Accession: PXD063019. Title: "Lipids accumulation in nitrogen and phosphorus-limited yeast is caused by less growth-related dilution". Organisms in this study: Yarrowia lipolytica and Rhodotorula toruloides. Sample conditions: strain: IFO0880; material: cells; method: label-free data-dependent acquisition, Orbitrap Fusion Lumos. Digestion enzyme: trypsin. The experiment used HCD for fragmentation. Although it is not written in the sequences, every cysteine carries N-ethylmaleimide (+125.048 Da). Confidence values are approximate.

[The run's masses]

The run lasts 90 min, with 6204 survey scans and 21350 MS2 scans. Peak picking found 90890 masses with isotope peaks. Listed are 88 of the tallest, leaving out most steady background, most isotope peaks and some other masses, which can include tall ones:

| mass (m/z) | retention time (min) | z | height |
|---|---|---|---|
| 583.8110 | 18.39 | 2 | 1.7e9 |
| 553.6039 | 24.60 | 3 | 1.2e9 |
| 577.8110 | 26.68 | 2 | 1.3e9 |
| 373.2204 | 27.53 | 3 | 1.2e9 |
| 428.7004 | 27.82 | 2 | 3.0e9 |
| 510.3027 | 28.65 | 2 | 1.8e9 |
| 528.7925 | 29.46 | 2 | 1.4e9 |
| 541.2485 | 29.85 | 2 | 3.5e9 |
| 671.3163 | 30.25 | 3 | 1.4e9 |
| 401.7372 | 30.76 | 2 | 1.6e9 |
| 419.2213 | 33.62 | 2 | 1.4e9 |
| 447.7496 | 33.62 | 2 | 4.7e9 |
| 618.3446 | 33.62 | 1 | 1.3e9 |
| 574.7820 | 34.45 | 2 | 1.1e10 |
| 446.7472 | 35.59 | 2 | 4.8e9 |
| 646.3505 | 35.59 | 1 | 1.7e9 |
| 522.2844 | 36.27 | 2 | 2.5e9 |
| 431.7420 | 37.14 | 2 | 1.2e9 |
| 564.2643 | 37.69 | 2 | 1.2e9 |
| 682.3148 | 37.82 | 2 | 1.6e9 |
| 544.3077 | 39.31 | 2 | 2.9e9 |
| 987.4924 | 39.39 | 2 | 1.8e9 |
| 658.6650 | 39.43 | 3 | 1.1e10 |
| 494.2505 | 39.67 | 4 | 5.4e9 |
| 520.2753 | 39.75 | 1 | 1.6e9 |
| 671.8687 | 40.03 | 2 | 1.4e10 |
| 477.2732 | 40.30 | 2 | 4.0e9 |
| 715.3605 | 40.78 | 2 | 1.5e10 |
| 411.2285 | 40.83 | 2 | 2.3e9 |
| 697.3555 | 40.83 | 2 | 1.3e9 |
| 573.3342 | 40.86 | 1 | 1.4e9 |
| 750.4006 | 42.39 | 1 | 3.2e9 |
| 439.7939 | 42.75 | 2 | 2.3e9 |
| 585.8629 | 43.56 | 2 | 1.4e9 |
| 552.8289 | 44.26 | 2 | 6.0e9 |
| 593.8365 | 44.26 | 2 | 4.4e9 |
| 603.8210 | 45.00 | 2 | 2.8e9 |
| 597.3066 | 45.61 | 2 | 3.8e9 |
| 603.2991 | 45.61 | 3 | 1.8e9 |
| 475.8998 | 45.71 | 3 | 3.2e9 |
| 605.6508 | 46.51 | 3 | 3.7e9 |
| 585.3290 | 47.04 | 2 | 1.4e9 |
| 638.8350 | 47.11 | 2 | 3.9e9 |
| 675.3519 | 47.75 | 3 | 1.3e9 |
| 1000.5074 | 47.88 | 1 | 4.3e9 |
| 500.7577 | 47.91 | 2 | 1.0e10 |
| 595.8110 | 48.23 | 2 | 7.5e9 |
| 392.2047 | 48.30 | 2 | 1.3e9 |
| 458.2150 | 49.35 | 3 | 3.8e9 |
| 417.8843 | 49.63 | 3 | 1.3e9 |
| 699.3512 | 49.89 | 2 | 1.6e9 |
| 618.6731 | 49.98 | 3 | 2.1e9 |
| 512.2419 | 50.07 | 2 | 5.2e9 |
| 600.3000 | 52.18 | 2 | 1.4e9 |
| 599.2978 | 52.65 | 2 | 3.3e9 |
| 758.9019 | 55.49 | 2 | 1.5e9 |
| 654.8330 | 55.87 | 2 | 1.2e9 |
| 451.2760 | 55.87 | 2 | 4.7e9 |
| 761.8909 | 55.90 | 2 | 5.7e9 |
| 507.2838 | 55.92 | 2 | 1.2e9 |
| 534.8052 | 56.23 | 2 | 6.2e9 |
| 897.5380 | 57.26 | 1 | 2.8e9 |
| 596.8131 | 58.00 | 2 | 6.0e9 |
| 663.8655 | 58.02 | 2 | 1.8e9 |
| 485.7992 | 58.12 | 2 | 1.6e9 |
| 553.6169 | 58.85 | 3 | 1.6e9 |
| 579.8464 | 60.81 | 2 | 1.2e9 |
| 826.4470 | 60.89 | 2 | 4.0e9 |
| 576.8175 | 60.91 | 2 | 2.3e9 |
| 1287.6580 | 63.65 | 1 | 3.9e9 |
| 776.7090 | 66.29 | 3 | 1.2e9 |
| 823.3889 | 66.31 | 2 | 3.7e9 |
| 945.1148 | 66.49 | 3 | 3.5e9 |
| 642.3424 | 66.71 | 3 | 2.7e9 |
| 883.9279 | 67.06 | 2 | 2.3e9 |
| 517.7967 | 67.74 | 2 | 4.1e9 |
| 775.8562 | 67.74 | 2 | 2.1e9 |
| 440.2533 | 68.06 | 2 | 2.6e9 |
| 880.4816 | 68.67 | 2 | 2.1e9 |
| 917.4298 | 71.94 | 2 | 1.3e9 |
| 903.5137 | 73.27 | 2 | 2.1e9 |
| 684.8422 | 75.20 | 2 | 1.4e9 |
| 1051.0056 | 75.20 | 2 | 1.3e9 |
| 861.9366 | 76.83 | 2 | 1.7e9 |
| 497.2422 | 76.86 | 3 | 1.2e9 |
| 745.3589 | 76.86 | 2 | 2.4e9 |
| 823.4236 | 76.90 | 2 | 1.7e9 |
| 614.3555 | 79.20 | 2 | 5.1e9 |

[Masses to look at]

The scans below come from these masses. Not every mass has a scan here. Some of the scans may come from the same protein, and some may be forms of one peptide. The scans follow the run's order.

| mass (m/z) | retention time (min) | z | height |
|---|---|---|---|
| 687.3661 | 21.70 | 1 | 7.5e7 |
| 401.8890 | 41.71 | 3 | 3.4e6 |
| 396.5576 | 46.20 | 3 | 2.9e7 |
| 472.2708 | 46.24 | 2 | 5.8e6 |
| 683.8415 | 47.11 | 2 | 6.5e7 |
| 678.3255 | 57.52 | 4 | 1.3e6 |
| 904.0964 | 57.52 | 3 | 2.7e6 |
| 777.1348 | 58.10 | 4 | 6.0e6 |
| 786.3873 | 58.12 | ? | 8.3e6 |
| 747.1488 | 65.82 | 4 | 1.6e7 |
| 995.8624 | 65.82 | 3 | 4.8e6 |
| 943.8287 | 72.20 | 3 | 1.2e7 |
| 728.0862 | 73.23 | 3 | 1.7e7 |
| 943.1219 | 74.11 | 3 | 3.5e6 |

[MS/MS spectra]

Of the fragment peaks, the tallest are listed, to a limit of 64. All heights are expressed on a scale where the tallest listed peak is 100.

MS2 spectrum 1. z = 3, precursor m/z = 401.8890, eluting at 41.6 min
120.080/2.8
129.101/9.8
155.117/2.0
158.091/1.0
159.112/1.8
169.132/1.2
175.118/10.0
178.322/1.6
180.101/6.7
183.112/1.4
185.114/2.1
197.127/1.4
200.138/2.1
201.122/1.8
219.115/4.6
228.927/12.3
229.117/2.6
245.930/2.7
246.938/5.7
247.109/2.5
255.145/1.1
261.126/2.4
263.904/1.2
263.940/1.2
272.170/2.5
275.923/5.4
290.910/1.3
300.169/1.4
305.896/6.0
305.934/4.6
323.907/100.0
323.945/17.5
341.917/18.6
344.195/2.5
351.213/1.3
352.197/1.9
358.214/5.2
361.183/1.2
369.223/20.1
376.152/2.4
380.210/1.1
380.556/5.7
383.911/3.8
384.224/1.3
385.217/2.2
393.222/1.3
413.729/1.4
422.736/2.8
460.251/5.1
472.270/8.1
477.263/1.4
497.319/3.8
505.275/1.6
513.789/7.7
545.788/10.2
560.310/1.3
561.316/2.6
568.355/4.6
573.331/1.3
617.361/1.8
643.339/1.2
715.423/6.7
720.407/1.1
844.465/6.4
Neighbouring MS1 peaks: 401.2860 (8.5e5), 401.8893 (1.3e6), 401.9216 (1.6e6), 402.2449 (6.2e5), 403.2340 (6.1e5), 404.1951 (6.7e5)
Putative peptide: IM[Oxidation]VEFAKPPR (secure, 99%)
From: BY PROTMAP: gi|472582085|gb|EMS19787.1| splicing factor, arginine/serine-rich 4 [Rhodosporidium toruloides NP11] gi|647394323|emb|CDR35552.1| RHTO0S01e01860g1_1 [Rhodosporidium toruloides] (FGENESH: predicted gene_10.269, A0A0K3CQT7)
Ion assignments:
120.080 → imm(F)
158.091 → y1-NH3
175.118 → y1
185.114 → y3^2+
197.127 → b2-CH4SO
255.145 → y2-NH3
261.126 → b2
272.170 → y2
351.213 → y3-H2O
352.197 → y3-NH3
358.214 → y6^2+
369.223 → y3
376.152 → internal-M[Oxidation]VE
380.556 → prec-CH4SO^3+
413.729 → y7-H2O^2+
422.736 → y7^2+
472.270 → y8^2+
497.319 → y4
513.789 → y9-CH4SO^2+
545.788 → y9^2+
568.355 → y5
643.339 → b6-CH4SO
715.423 → y6
844.465 → y7

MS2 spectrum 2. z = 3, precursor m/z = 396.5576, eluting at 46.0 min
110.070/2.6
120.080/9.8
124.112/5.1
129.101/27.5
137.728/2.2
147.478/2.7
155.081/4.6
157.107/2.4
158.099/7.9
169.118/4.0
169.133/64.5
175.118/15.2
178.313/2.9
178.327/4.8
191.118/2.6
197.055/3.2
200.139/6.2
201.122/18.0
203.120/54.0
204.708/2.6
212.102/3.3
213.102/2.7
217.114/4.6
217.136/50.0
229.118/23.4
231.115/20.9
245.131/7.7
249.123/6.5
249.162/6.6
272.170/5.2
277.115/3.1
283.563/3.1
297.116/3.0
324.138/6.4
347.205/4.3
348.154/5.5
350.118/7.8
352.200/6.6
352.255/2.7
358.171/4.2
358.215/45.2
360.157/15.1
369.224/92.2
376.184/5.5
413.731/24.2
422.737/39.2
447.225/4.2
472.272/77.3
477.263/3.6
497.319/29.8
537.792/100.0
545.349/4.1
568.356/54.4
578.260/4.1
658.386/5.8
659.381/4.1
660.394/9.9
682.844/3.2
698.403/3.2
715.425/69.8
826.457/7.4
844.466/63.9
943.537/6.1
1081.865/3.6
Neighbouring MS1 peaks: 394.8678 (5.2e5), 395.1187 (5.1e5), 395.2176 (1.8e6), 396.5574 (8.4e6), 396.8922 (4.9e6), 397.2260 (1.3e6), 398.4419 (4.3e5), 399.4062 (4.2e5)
Compared with scan 1, the neutral mass is about 15.99 Da lighter. Recurring here: scan 1's y3, y4, y5, y6, y6^2+, y7, y7^2+ and y8^2+. Moved by the same mass, divided by the ion's charge: that scan's b2 to 245.131, y9^2+ to 537.792.
Putative peptide: IMVEFAKPPR (secure, 99%)
From: BY PROTMAP: gi|472582085|gb|EMS19787.1| splicing factor, arginine/serine-rich 4 [Rhodosporidium toruloides NP11] gi|647394323|emb|CDR35552.1| RHTO0S01e01860g1_1 [Rhodosporidium toruloides] (FGENESH: predicted gene_10.269, A0A0K3CQT7)
Ion assignments:
120.080 → imm(F)
157.107 → y1-H2O
175.118 → y1
200.139 → internal-AK
201.122 → internal-VE-CO
203.120 → internal-MV-CO
217.136 → a2
229.118 → internal-VE
231.115 → internal-MV
245.131 → b2
249.162 → y4^2+
272.170 → y2
347.205 → internal-FAK
348.154 → internal-EFA
352.200 → y3-NH3
358.215 → y6^2+
360.157 → internal-MVE
369.224 → y3
376.184 → internal-VEF
413.731 → y7-H2O^2+
422.737 → y7^2+
447.225 → internal-VEFA
472.272 → y8^2+
497.319 → y4
537.792 → y9^2+
568.356 → y5
698.403 → y6-NH3
715.425 → y6
826.457 → y7-H2O
844.466 → y7
943.537 → y8

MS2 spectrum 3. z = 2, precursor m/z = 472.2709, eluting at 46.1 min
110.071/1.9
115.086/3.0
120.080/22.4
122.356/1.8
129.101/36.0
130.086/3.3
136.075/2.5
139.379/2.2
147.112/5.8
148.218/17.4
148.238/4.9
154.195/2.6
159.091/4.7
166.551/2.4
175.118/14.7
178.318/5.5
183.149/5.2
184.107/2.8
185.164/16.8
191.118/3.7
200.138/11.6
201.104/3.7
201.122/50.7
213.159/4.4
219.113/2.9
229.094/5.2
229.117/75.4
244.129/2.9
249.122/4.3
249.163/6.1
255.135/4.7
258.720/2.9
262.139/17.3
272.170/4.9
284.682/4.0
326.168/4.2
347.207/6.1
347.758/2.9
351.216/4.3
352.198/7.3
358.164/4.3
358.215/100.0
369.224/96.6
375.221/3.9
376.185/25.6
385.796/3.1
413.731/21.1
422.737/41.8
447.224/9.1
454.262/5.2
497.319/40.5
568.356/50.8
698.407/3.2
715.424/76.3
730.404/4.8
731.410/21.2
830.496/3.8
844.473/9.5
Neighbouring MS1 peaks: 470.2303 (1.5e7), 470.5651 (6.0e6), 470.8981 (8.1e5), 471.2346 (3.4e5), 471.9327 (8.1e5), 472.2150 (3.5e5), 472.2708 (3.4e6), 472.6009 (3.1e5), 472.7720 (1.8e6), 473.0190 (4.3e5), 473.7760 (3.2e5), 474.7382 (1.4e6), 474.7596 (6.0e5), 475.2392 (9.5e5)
Compared with scan 2, the neutral mass is about 244.12 Da lighter. The two peak together, so the shorter may have broken off the longer in the ion source. The peaks in common include that scan's y3, y4, y4^2+, y5, y6, y6^2+, y7 and y7^2+.
Putative peptide: VEFAKPPR (secure, 99%)
From: BY PROTMAP: gi|472582085|gb|EMS19787.1| splicing factor, arginine/serine-rich 4 [Rhodosporidium toruloides NP11] gi|647394323|emb|CDR35552.1| RHTO0S01e01860g1_1 [Rhodosporidium toruloides] (FGENESH: predicted gene_10.269, A0A0K3CQT7)
Ion assignments:
120.080 → imm(F)
175.118 → y1
191.118 → internal-FA-CO
200.138 → internal-AK
201.122 → a2
219.113 → internal-FA
229.117 → b2
249.163 → y4^2+
272.170 → y2
284.682 → y5^2+
347.207 → internal-FAK
351.216 → y3-H2O
352.198 → y3-NH3
358.215 → y6^2+
369.224 → y3
376.185 → b3
413.731 → y7-H2O^2+
422.737 → y7^2+
447.224 → b4
497.319 → y4
568.356 → y5
715.424 → y6
844.473 → y7

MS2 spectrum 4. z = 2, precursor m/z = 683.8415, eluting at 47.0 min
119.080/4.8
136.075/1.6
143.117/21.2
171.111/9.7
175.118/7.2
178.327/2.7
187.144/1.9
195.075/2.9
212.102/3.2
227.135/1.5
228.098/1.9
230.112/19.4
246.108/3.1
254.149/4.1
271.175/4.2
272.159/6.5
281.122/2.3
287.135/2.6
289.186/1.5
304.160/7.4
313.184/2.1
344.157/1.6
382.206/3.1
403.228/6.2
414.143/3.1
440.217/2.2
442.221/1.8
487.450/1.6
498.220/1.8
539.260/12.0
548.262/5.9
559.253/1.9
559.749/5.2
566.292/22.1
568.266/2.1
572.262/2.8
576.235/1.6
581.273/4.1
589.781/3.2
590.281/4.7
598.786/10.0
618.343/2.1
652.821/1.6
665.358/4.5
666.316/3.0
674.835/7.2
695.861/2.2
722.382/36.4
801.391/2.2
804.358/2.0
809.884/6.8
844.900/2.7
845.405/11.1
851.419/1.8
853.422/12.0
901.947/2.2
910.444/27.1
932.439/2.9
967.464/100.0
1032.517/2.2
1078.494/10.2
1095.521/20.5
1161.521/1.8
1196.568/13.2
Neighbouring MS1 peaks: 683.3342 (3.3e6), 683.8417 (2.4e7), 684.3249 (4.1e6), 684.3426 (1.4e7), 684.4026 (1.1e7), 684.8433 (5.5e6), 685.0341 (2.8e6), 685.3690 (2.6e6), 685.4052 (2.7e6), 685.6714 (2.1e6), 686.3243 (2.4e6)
Putative peptide: GITQGGMGVYVER (secure, 99%)
From: RHTO0S03e08218g1_1 (RHTO0S_03e08218g, A0A061AL51)
Ion assignments:
136.075 → imm(Y)
143.117 → a2
171.111 → b2
175.118 → y1
212.102 → internal-TQ-H2O
230.112 → internal-TQ
254.149 → b3-H2O
272.159 → b3
287.135 → y2-NH3
304.160 → y2
344.157 → internal-TQGG
382.206 → b4-H2O
403.228 → y3
440.217 → b5-NH3
539.260 → y10-H2O^2+
548.262 → y10^2+
566.292 → y4
589.781 → y11-H2O^2+
590.281 → y11-NH3^2+
598.786 → y11^2+
665.358 → y5
674.835 → prec-H2O^2+
722.382 → y6
801.391 → b9
853.422 → y7
910.444 → y8
967.464 → y9
1078.494 → y10-NH3
1095.521 → y10
1196.568 → y11

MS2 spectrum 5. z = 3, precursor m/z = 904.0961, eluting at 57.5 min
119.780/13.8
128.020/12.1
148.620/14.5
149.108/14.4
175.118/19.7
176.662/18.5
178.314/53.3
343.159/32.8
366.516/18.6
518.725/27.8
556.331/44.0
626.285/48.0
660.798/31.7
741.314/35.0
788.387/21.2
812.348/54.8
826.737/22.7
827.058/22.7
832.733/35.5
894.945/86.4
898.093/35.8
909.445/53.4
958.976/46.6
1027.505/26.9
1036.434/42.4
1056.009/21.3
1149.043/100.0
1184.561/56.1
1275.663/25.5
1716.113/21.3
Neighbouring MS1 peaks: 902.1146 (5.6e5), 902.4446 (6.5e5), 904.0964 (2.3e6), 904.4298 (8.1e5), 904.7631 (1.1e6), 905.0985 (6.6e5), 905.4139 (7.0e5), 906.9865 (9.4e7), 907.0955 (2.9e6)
Putative peptide: DVQAGEGHVAVVLDNAVSHADGSSYGR (secure, 99%)
From: BY PROTMAP: gi|472587499|gb|EMS24995.1| mitochondrial protein [Rhodosporidium toruloides NP11] gi|647398548|emb|CDR42565.1| RHTO0S07e01288g1_1 [Rhodosporidium toruloides] (FGENESH: predicted gene_12.51, A0A0K3CNI4)
Ion assignments:
175.118 → y1
343.159 → b3
518.725 → y10^2+
626.285 → y6
660.798 → y13^2+
741.314 → y7
788.387 → b16^2+
812.348 → y8
832.733 → y25^3+
898.093 → prec-H2O^3+
909.445 → y18^2+
958.976 → y19^2+
1027.505 → y20^2+
1036.434 → y10
1056.009 → y21^2+
1149.043 → y23^2+
1184.561 → y24^2+
1275.663 → b13

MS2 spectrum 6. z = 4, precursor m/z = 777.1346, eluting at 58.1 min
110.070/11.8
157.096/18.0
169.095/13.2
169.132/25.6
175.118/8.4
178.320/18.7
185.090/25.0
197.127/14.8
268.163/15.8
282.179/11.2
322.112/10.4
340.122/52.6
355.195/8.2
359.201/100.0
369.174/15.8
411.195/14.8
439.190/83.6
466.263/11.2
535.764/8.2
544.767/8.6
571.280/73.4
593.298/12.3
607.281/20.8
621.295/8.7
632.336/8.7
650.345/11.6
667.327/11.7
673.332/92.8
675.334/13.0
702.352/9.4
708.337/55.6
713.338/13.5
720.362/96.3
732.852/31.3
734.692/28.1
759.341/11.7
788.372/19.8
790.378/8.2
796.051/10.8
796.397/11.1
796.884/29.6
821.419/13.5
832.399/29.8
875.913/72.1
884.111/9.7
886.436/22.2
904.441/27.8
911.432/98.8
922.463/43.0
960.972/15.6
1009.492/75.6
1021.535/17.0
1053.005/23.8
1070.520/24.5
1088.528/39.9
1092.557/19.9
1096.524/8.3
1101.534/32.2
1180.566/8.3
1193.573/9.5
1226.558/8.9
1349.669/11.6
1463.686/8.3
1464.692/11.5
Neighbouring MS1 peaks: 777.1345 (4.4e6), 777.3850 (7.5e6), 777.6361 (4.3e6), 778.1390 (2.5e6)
Putative peptide: SDHVPALPSPSPVASAQDEQAVTLHPDPSR (secure, 99%)
From: BY PROTMAP: gi|472587499|gb|EMS24995.1| mitochondrial protein [Rhodosporidium toruloides NP11] gi|647398548|emb|CDR42565.1| RHTO0S07e01288g1_1 [Rhodosporidium toruloides] (FGENESH: predicted gene_12.51, A0A0K3CNI4)
Ion assignments:
110.070 → imm(H)
157.096 → internal-PS-CO
169.095 → internal-PA
169.132 → internal-VP-CO
175.118 → y1
185.090 → internal-PS
197.127 → internal-VP
268.163 → internal-VPA
282.179 → internal-PAL
322.112 → b3-H2O
340.122 → b3
355.195 → internal-SPVA
359.201 → y3
369.174 → internal-PSPS
411.195 → a4
439.190 → b4
466.263 → internal-PALPS
535.764 → b11-H2O^2+
544.767 → b11^2+
571.280 → y5
593.298 → b12^2+
607.281 → b6
673.332 → y19^3+
675.334 → y12^2+
708.337 → y6
720.362 → b7
732.852 → y13^2+
734.692 → y21^3+
788.372 → y14-NH3^2+
796.051 → y23^3+
796.884 → y14^2+
821.419 → y7
832.399 → y15^2+
875.913 → y16^2+
886.436 → b9-H2O
904.441 → b9
911.432 → y17^2+
922.463 → y8
960.972 → y18^2+
1009.492 → y19^2+
1021.535 → y9
1053.005 → y20^2+
1070.520 → b11-H2O
1088.528 → b11
1101.534 → y21^2+
1193.573 → y23^2+
1349.669 → y12
1464.692 → y13

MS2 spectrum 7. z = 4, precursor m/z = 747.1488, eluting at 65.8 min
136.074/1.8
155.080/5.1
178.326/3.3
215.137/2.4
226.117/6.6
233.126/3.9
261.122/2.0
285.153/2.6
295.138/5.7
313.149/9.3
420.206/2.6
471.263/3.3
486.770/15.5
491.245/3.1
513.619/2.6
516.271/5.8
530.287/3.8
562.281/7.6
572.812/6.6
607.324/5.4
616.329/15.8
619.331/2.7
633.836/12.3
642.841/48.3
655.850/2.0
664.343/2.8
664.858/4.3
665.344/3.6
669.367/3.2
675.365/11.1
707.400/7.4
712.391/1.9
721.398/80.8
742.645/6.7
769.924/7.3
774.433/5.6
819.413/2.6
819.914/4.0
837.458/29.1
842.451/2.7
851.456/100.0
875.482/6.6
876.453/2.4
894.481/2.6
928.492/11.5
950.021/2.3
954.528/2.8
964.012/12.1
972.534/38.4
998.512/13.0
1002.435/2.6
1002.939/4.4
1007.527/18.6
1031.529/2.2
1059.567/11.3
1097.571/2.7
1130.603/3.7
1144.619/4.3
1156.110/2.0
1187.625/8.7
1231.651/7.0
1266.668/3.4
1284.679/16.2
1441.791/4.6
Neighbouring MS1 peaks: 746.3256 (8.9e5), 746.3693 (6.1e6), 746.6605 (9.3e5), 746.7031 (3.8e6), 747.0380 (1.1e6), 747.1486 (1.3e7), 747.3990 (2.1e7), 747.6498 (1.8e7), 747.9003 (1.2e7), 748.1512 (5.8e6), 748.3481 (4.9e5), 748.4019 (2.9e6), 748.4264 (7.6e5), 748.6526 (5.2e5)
Putative peptide: RSNLPTPQHLSPLPYPGASPTVIAAASDK (secure, 99%)
From: BY PROTMAP: gi|472587499|gb|EMS24995.1| mitochondrial protein [Rhodosporidium toruloides NP11] gi|647398548|emb|CDR42565.1| RHTO0S07e01288g1_1 [Rhodosporidium toruloides] (FGENESH: predicted gene_12.51, A0A0K3CNI4)
Ion assignments:
136.074 → imm(Y)
155.080 → internal-PG
226.117 → internal-PQ
233.126 → internal-PY-CO
261.122 → internal-PY
313.149 → internal-PGAS
420.206 → y4
471.263 → b4
486.770 → y10^2+
491.245 → y5
513.619 → b14^3+
516.271 → b9^2+
530.287 → y11^2+
562.281 → y6
572.812 → b10^2+
607.324 → b11-H2O^2+
616.329 → b11^2+
619.331 → b17^3+
633.836 → y14-H2O^2+
642.841 → y14^2+
655.850 → b12-H2O^2+
664.858 → b12^2+
669.367 → b6
675.365 → y7
712.391 → b13-H2O^2+
721.398 → b13^2+
742.645 → prec-H2O^4+
769.924 → b14^2+
774.433 → y8
842.451 → b15-H2O^2+
851.456 → b15^2+
875.482 → y9
894.481 → b8
928.492 → b17^2+
954.528 → y10-H2O
964.012 → b18^2+
972.534 → y10
1007.527 → b19^2+
1031.529 → b9
1059.567 → y11
1097.571 → b21-H2O^2+
1130.603 → y12
1144.619 → b10
1156.110 → b22^2+
1187.625 → y13
1231.651 → b11
1266.668 → y14-H2O
1284.679 → y14
1441.791 → b13

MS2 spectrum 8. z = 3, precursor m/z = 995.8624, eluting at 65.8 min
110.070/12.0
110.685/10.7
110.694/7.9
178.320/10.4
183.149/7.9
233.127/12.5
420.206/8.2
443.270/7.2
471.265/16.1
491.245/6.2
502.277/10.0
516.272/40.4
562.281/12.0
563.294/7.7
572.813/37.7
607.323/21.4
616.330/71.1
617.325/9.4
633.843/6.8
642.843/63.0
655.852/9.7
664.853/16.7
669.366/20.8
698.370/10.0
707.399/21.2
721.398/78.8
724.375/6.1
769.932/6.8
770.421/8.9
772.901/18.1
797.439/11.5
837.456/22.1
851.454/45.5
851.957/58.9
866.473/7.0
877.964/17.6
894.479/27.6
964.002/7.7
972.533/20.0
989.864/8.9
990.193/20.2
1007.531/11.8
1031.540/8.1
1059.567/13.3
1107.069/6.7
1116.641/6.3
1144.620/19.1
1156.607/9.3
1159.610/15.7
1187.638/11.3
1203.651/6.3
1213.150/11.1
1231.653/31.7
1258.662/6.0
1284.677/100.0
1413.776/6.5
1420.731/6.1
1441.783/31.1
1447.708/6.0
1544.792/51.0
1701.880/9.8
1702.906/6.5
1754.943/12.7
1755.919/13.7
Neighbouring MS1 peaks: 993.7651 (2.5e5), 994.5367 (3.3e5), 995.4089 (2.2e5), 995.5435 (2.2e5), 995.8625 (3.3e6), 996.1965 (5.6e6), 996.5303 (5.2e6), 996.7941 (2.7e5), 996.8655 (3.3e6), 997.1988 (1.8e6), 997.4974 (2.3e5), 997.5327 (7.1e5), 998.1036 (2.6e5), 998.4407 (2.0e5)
The same neutral mass as scan 7, in a different charge state and at about the same time. The peaks in common include scan 7's b19^2+, y4, y5, y6, y10, y11, y14 and y14^2+.
Putative peptide: RSNLPTPQHLSPLPYPGASPTVIAAASDK (secure, 99%)
From: BY PROTMAP: gi|472587499|gb|EMS24995.1| mitochondrial protein [Rhodosporidium toruloides NP11] gi|647398548|emb|CDR42565.1| RHTO0S07e01288g1_1 [Rhodosporidium toruloides] (FGENESH: predicted gene_12.51, A0A0K3CNI4)
Ion assignments:
110.070 → imm(H)
420.206 → y4
443.270 → a4
471.265 → b4
491.245 → y5
516.272 → b9^2+
562.281 → y6
563.294 → internal-PQHLS
572.813 → b10^2+
607.323 → b11-H2O^2+
616.330 → b11^2+
633.843 → y14-H2O^2+
642.843 → y14^2+
655.852 → b12-H2O^2+
664.853 → b12^2+
669.366 → b6
721.398 → b13^2+
724.375 → y15^2+
769.932 → b14^2+
772.901 → y16^2+
851.454 → b15^2+
851.957 → b15^2+ 13C
877.964 → y18^2+
894.479 → b8
964.002 → b18^2+
972.533 → y10
989.864 → prec-H2O^3+
990.193 → prec-NH3^3+
1007.531 → b19^2+
1031.540 → b9
1059.567 → y11
1144.620 → b10
1203.651 → b23-H2O^2+
1231.653 → b11
1284.677 → y14
1441.783 → b13
1544.792 → y16
1754.943 → y18

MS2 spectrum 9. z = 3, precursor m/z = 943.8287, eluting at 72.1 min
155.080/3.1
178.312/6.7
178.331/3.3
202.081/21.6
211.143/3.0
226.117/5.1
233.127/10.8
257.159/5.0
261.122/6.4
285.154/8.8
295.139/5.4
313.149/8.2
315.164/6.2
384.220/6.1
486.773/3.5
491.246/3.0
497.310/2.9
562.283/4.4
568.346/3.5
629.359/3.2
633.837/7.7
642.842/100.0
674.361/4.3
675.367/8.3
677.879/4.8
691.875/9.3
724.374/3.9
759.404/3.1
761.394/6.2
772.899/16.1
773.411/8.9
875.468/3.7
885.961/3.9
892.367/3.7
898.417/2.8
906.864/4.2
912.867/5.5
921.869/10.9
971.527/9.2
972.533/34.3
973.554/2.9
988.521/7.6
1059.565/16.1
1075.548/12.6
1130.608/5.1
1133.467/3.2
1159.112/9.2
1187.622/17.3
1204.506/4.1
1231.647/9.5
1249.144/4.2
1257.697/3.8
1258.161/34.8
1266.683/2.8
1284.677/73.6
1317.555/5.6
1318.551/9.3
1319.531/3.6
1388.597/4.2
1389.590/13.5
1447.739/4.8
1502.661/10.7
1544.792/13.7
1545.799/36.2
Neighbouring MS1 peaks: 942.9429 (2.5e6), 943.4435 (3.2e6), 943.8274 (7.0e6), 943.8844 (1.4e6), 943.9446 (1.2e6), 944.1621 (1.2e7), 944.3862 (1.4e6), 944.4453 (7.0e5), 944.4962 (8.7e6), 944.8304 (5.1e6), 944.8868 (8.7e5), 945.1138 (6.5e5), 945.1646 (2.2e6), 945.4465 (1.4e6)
Compared with scan 8, this peptide measures about 156.10 Da lighter. Shared peaks include that scan's y6, y10, y11, y14, y14^2+, y15^2+, y16 and y16^2+. Moved by the same mass, divided by the ion's charge: that scan's b4 to 315.164 (b3 here), b10 to 988.521 (b9 here), b11 to 1075.548 (b10 here), b14^2+ to 691.875 (b13^2+ here), b15^2+ to 773.411 (b14^2+ here).
Putative peptide: SNLPTPQHLSPLPYPGASPTVIAAASDK (secure, 99%)
From: BY PROTMAP: gi|472587499|gb|EMS24995.1| mitochondrial protein [Rhodosporidium toruloides NP11] gi|647398548|emb|CDR42565.1| RHTO0S07e01288g1_1 [Rhodosporidium toruloides] (FGENESH: predicted gene_12.51, A0A0K3CNI4)
Ion assignments:
155.080 → internal-PG
202.081 → b2
211.143 → internal-LP
226.117 → internal-PQ
233.127 → internal-PY-CO
261.122 → internal-PY
313.149 → internal-PGAS
315.164 → b3
486.773 → y10^2+
491.246 → y5
562.283 → y6
633.837 → y14-H2O^2+
642.842 → y14^2+
674.361 → internal-PTPQHL
675.367 → y7
691.875 → b13^2+
724.374 → y15^2+
772.899 → y16^2+
773.411 → b14^2+
885.961 → b17^2+
972.533 → y10
988.521 → b9
1059.565 → y11
1075.548 → b10
1130.608 → y12
1159.112 → y23^2+
1187.622 → y13
1249.144 → y25-H2O^2+
1258.161 → y25^2+
1284.677 → y14
1447.739 → y15
1544.792 → y16
1545.799 → b14

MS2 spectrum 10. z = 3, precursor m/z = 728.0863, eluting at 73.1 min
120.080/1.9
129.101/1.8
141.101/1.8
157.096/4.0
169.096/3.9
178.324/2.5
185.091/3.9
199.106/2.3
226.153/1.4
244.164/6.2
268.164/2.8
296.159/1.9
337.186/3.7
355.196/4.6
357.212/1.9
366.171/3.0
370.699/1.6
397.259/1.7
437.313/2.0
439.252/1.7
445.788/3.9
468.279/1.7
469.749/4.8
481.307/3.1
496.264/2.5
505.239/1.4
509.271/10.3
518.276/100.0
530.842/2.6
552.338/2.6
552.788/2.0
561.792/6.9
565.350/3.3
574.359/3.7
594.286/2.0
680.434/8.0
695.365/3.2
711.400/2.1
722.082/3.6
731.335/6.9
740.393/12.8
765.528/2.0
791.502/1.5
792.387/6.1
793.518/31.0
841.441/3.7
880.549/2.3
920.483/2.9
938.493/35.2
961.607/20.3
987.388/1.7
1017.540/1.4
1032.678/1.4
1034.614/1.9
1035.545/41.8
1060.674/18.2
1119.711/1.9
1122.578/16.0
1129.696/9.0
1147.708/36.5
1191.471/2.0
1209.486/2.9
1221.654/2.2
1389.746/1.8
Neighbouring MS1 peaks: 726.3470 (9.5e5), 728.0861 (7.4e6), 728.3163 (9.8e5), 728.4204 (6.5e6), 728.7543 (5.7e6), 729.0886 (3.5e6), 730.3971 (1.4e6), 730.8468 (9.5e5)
Putative peptide: KLDPLLLPAVSPPTPSNPTPK (secure, 99%)
From: BY PROTMAP: gi|472587499|gb|EMS24995.1| mitochondrial protein [Rhodosporidium toruloides NP11] gi|647398548|emb|CDR42565.1| RHTO0S07e01288g1_1 [Rhodosporidium toruloides] (FGENESH: predicted gene_12.51, A0A0K3CNI4)
Ion assignments:
129.101 → y1-H2O
141.101 → internal-PA-CO
157.096 → internal-SP-CO
169.096 → internal-PA
185.091 → internal-SP
199.106 → internal-PT
226.153 → y2-H2O
244.164 → y2
268.164 → internal-PAV
296.159 → internal-PPT
355.196 → internal-PAVS
357.212 → b3
370.699 → y7^2+
397.259 → b7^2+
437.313 → internal-PLLL
439.252 → internal-LDPL
445.788 → b8^2+
469.749 → y9^2+
481.307 → b9^2+
509.271 → y10-H2O^2+
518.276 → y10^2+
530.842 → b10^2+
552.788 → y11-H2O^2+
561.792 → y11^2+
565.350 → b11-H2O^2+
574.359 → b11^2+
594.286 → internal-PPTPSN
680.434 → b6
695.365 → y14^2+
722.082 → prec-H2O^3+
740.393 → y7
765.528 → a7
793.518 → b7
841.441 → y8
920.483 → y9-H2O
938.493 → y9
961.607 → b9
1017.540 → y10-H2O
1032.678 → a10
1035.545 → y10
1060.674 → b10
1119.711 → a11
1122.578 → y11
1129.696 → b11-H2O
1147.708 → b11
1221.654 → y12
1389.746 → y14

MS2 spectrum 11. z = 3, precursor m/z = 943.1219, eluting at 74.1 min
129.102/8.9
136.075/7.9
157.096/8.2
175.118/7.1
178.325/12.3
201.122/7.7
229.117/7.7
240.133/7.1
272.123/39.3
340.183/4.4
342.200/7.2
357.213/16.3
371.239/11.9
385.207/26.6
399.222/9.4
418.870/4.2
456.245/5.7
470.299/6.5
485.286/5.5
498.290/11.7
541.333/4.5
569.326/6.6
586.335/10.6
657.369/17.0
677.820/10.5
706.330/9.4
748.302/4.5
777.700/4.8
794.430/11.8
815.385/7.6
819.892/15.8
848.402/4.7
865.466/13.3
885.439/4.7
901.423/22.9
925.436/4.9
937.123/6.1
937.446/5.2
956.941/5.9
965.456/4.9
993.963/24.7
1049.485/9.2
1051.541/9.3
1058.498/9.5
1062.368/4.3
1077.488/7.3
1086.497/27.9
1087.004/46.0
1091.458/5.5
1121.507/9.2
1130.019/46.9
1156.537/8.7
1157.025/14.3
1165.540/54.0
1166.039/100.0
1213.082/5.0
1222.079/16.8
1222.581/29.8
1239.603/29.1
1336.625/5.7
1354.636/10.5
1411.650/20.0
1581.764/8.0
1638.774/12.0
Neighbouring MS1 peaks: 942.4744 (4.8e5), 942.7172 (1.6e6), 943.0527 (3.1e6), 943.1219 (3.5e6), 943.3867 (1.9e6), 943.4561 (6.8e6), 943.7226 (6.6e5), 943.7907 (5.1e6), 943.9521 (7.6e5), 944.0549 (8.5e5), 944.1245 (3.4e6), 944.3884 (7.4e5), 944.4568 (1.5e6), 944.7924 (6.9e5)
Putative peptide: GVDLLASGQGQYGGLGN[Deamidated]GMWAHATNPVR (secure, 99%)
From: BY PROTMAP: gi|472587499|gb|EMS24995.1| mitochondrial protein [Rhodosporidium toruloides NP11] gi|647398548|emb|CDR42565.1| RHTO0S07e01288g1_1 [Rhodosporidium toruloides] (FGENESH: predicted gene_12.51, A0A0K3CNI4)
Ion assignments:
129.102 → a2
136.075 → imm(Y)
157.096 → b2
175.118 → y1
201.122 → internal-DL-CO
229.117 → internal-DL
272.123 → b3
342.200 → internal-DLL
357.213 → a4
371.239 → y3
385.207 → b4
470.299 → a5
485.286 → y4
498.290 → b5
541.333 → a6
569.326 → b6
586.335 → y5
657.369 → y6
677.820 → y12^2+
706.330 → y13^2+
794.430 → y7
819.892 → y16^2+
865.466 → y8
901.423 → y17^2+
937.123 → prec-H2O^3+
937.446 → prec-NH3^3+
956.941 → y18-NH3^2+
965.456 → y18^2+
993.963 → y19^2+
1049.485 → y20-NH3^2+
1051.541 → y9
1077.488 → b22-NH3^2+
1086.497 → y21^2+
1087.004 → y21^2+ 13C
1121.507 → b23^2+
1130.019 → y22^2+
1156.537 → y23-H2O^2+
1157.025 → y23-NH3^2+
1165.540 → y23^2+
1166.039 → y23^2+ 13C
1213.082 → y24-H2O^2+
1222.079 → y24^2+
1222.581 → y11-NH3
1239.603 → y11
1336.625 → y12-H2O
1354.636 → y12
1411.650 → y13
1581.764 → y15
1638.774 → y16

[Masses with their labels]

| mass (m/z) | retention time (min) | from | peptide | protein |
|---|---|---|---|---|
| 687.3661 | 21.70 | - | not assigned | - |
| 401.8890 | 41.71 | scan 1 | IM[Oxidation]VEFAKPPR | BY PROTMAP: gi|472582085|gb|EMS19787.1| splicing factor, arginine/serine-rich 4 [Rhodosporidium toruloides NP11] gi|647394323|emb|CDR35552.1| RHTO0S01e01860g1_1 [Rhodosporidium toruloides] (A0A0K3CQT7) |
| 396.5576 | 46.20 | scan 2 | IMVEFAKPPR | BY PROTMAP: gi|472582085|gb|EMS19787.1| splicing factor, arginine/serine-rich 4 [Rhodosporidium toruloides NP11] gi|647394323|emb|CDR35552.1| RHTO0S01e01860g1_1 [Rhodosporidium toruloides] (A0A0K3CQT7) |
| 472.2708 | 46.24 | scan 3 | VEFAKPPR | BY PROTMAP: gi|472582085|gb|EMS19787.1| splicing factor, arginine/serine-rich 4 [Rhodosporidium toruloides NP11] gi|647394323|emb|CDR35552.1| RHTO0S01e01860g1_1 [Rhodosporidium toruloides] (A0A0K3CQT7) |
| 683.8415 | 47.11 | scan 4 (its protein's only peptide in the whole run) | GITQGGMGVYVER | RHTO0S03e08218g1_1 (A0A061AL51) (rests on one peptide) |
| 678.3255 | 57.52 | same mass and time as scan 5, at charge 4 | DVQAGEGHVAVVLDNAVSHADGSSYGR | BY PROTMAP: gi|472587499|gb|EMS24995.1| mitochondrial protein [Rhodosporidium toruloides NP11] gi|647398548|emb|CDR42565.1| RHTO0S07e01288g1_1 [Rhodosporidium toruloides] (A0A0K3CNI4) |
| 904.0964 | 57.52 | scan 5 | DVQAGEGHVAVVLDNAVSHADGSSYGR | BY PROTMAP: gi|472587499|gb|EMS24995.1| mitochondrial protein [Rhodosporidium toruloides NP11] gi|647398548|emb|CDR42565.1| RHTO0S07e01288g1_1 [Rhodosporidium toruloides] (A0A0K3CNI4) |
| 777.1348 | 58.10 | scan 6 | SDHVPALPSPSPVASAQDEQAVTLHPDPSR | BY PROTMAP: gi|472587499|gb|EMS24995.1| mitochondrial protein [Rhodosporidium toruloides NP11] gi|647398548|emb|CDR42565.1| RHTO0S07e01288g1_1 [Rhodosporidium toruloides] (A0A0K3CNI4) |
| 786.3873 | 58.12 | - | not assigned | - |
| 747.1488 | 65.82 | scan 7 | RSNLPTPQHLSPLPYPGASPTVIAAASDK | BY PROTMAP: gi|472587499|gb|EMS24995.1| mitochondrial protein [Rhodosporidium toruloides NP11] gi|647398548|emb|CDR42565.1| RHTO0S07e01288g1_1 [Rhodosporidium toruloides] (A0A0K3CNI4) |
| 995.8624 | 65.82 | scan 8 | RSNLPTPQHLSPLPYPGASPTVIAAASDK | BY PROTMAP: gi|472587499|gb|EMS24995.1| mitochondrial protein [Rhodosporidium toruloides NP11] gi|647398548|emb|CDR42565.1| RHTO0S07e01288g1_1 [Rhodosporidium toruloides] (A0A0K3CNI4) |
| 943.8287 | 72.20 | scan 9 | SNLPTPQHLSPLPYPGASPTVIAAASDK | BY PROTMAP: gi|472587499|gb|EMS24995.1| mitochondrial protein [Rhodosporidium toruloides NP11] gi|647398548|emb|CDR42565.1| RHTO0S07e01288g1_1 [Rhodosporidium toruloides] (A0A0K3CNI4) |
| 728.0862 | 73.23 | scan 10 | KLDPLLLPAVSPPTPSNPTPK | BY PROTMAP: gi|472587499|gb|EMS24995.1| mitochondrial protein [Rhodosporidium toruloides NP11] gi|647398548|emb|CDR42565.1| RHTO0S07e01288g1_1 [Rhodosporidium toruloides] (A0A0K3CNI4) |
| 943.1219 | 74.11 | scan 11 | GVDLLASGQGQYGGLGN[Deamidated]GMWAHATNPVR | BY PROTMAP: gi|472587499|gb|EMS24995.1| mitochondrial protein [Rhodosporidium toruloides NP11] gi|647398548|emb|CDR42565.1| RHTO0S07e01288g1_1 [Rhodosporidium toruloides] (A0A0K3CNI4) |

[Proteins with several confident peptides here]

- Scans 1, 2 and 3: 2 peptides of BY PROTMAP: gi|472582085|gb|EMS19787.1| splicing factor, arginine/serine-rich 4 [Rhodosporidium toruloides NP11] gi|647394323|emb|CDR35552.1| RHTO0S01e01860g1_1 [Rhodosporidium toruloides] (FGENESH: predicted gene_10.269, A0A0K3CQT7). These scans cover residues 68-77 of its 283 residues.
- Scans 5, 6, 7, 8, 9, 10 and 11: 6 peptides of BY PROTMAP: gi|472587499|gb|EMS24995.1| mitochondrial protein [Rhodosporidium toruloides NP11] gi|647398548|emb|CDR42565.1| RHTO0S07e01288g1_1 [Rhodosporidium toruloides] (FGENESH: predicted gene_12.51, A0A0K3CNI4). These scans cover residues 335-385, 498-525, 549-575 and 593-621 of its 687 residues.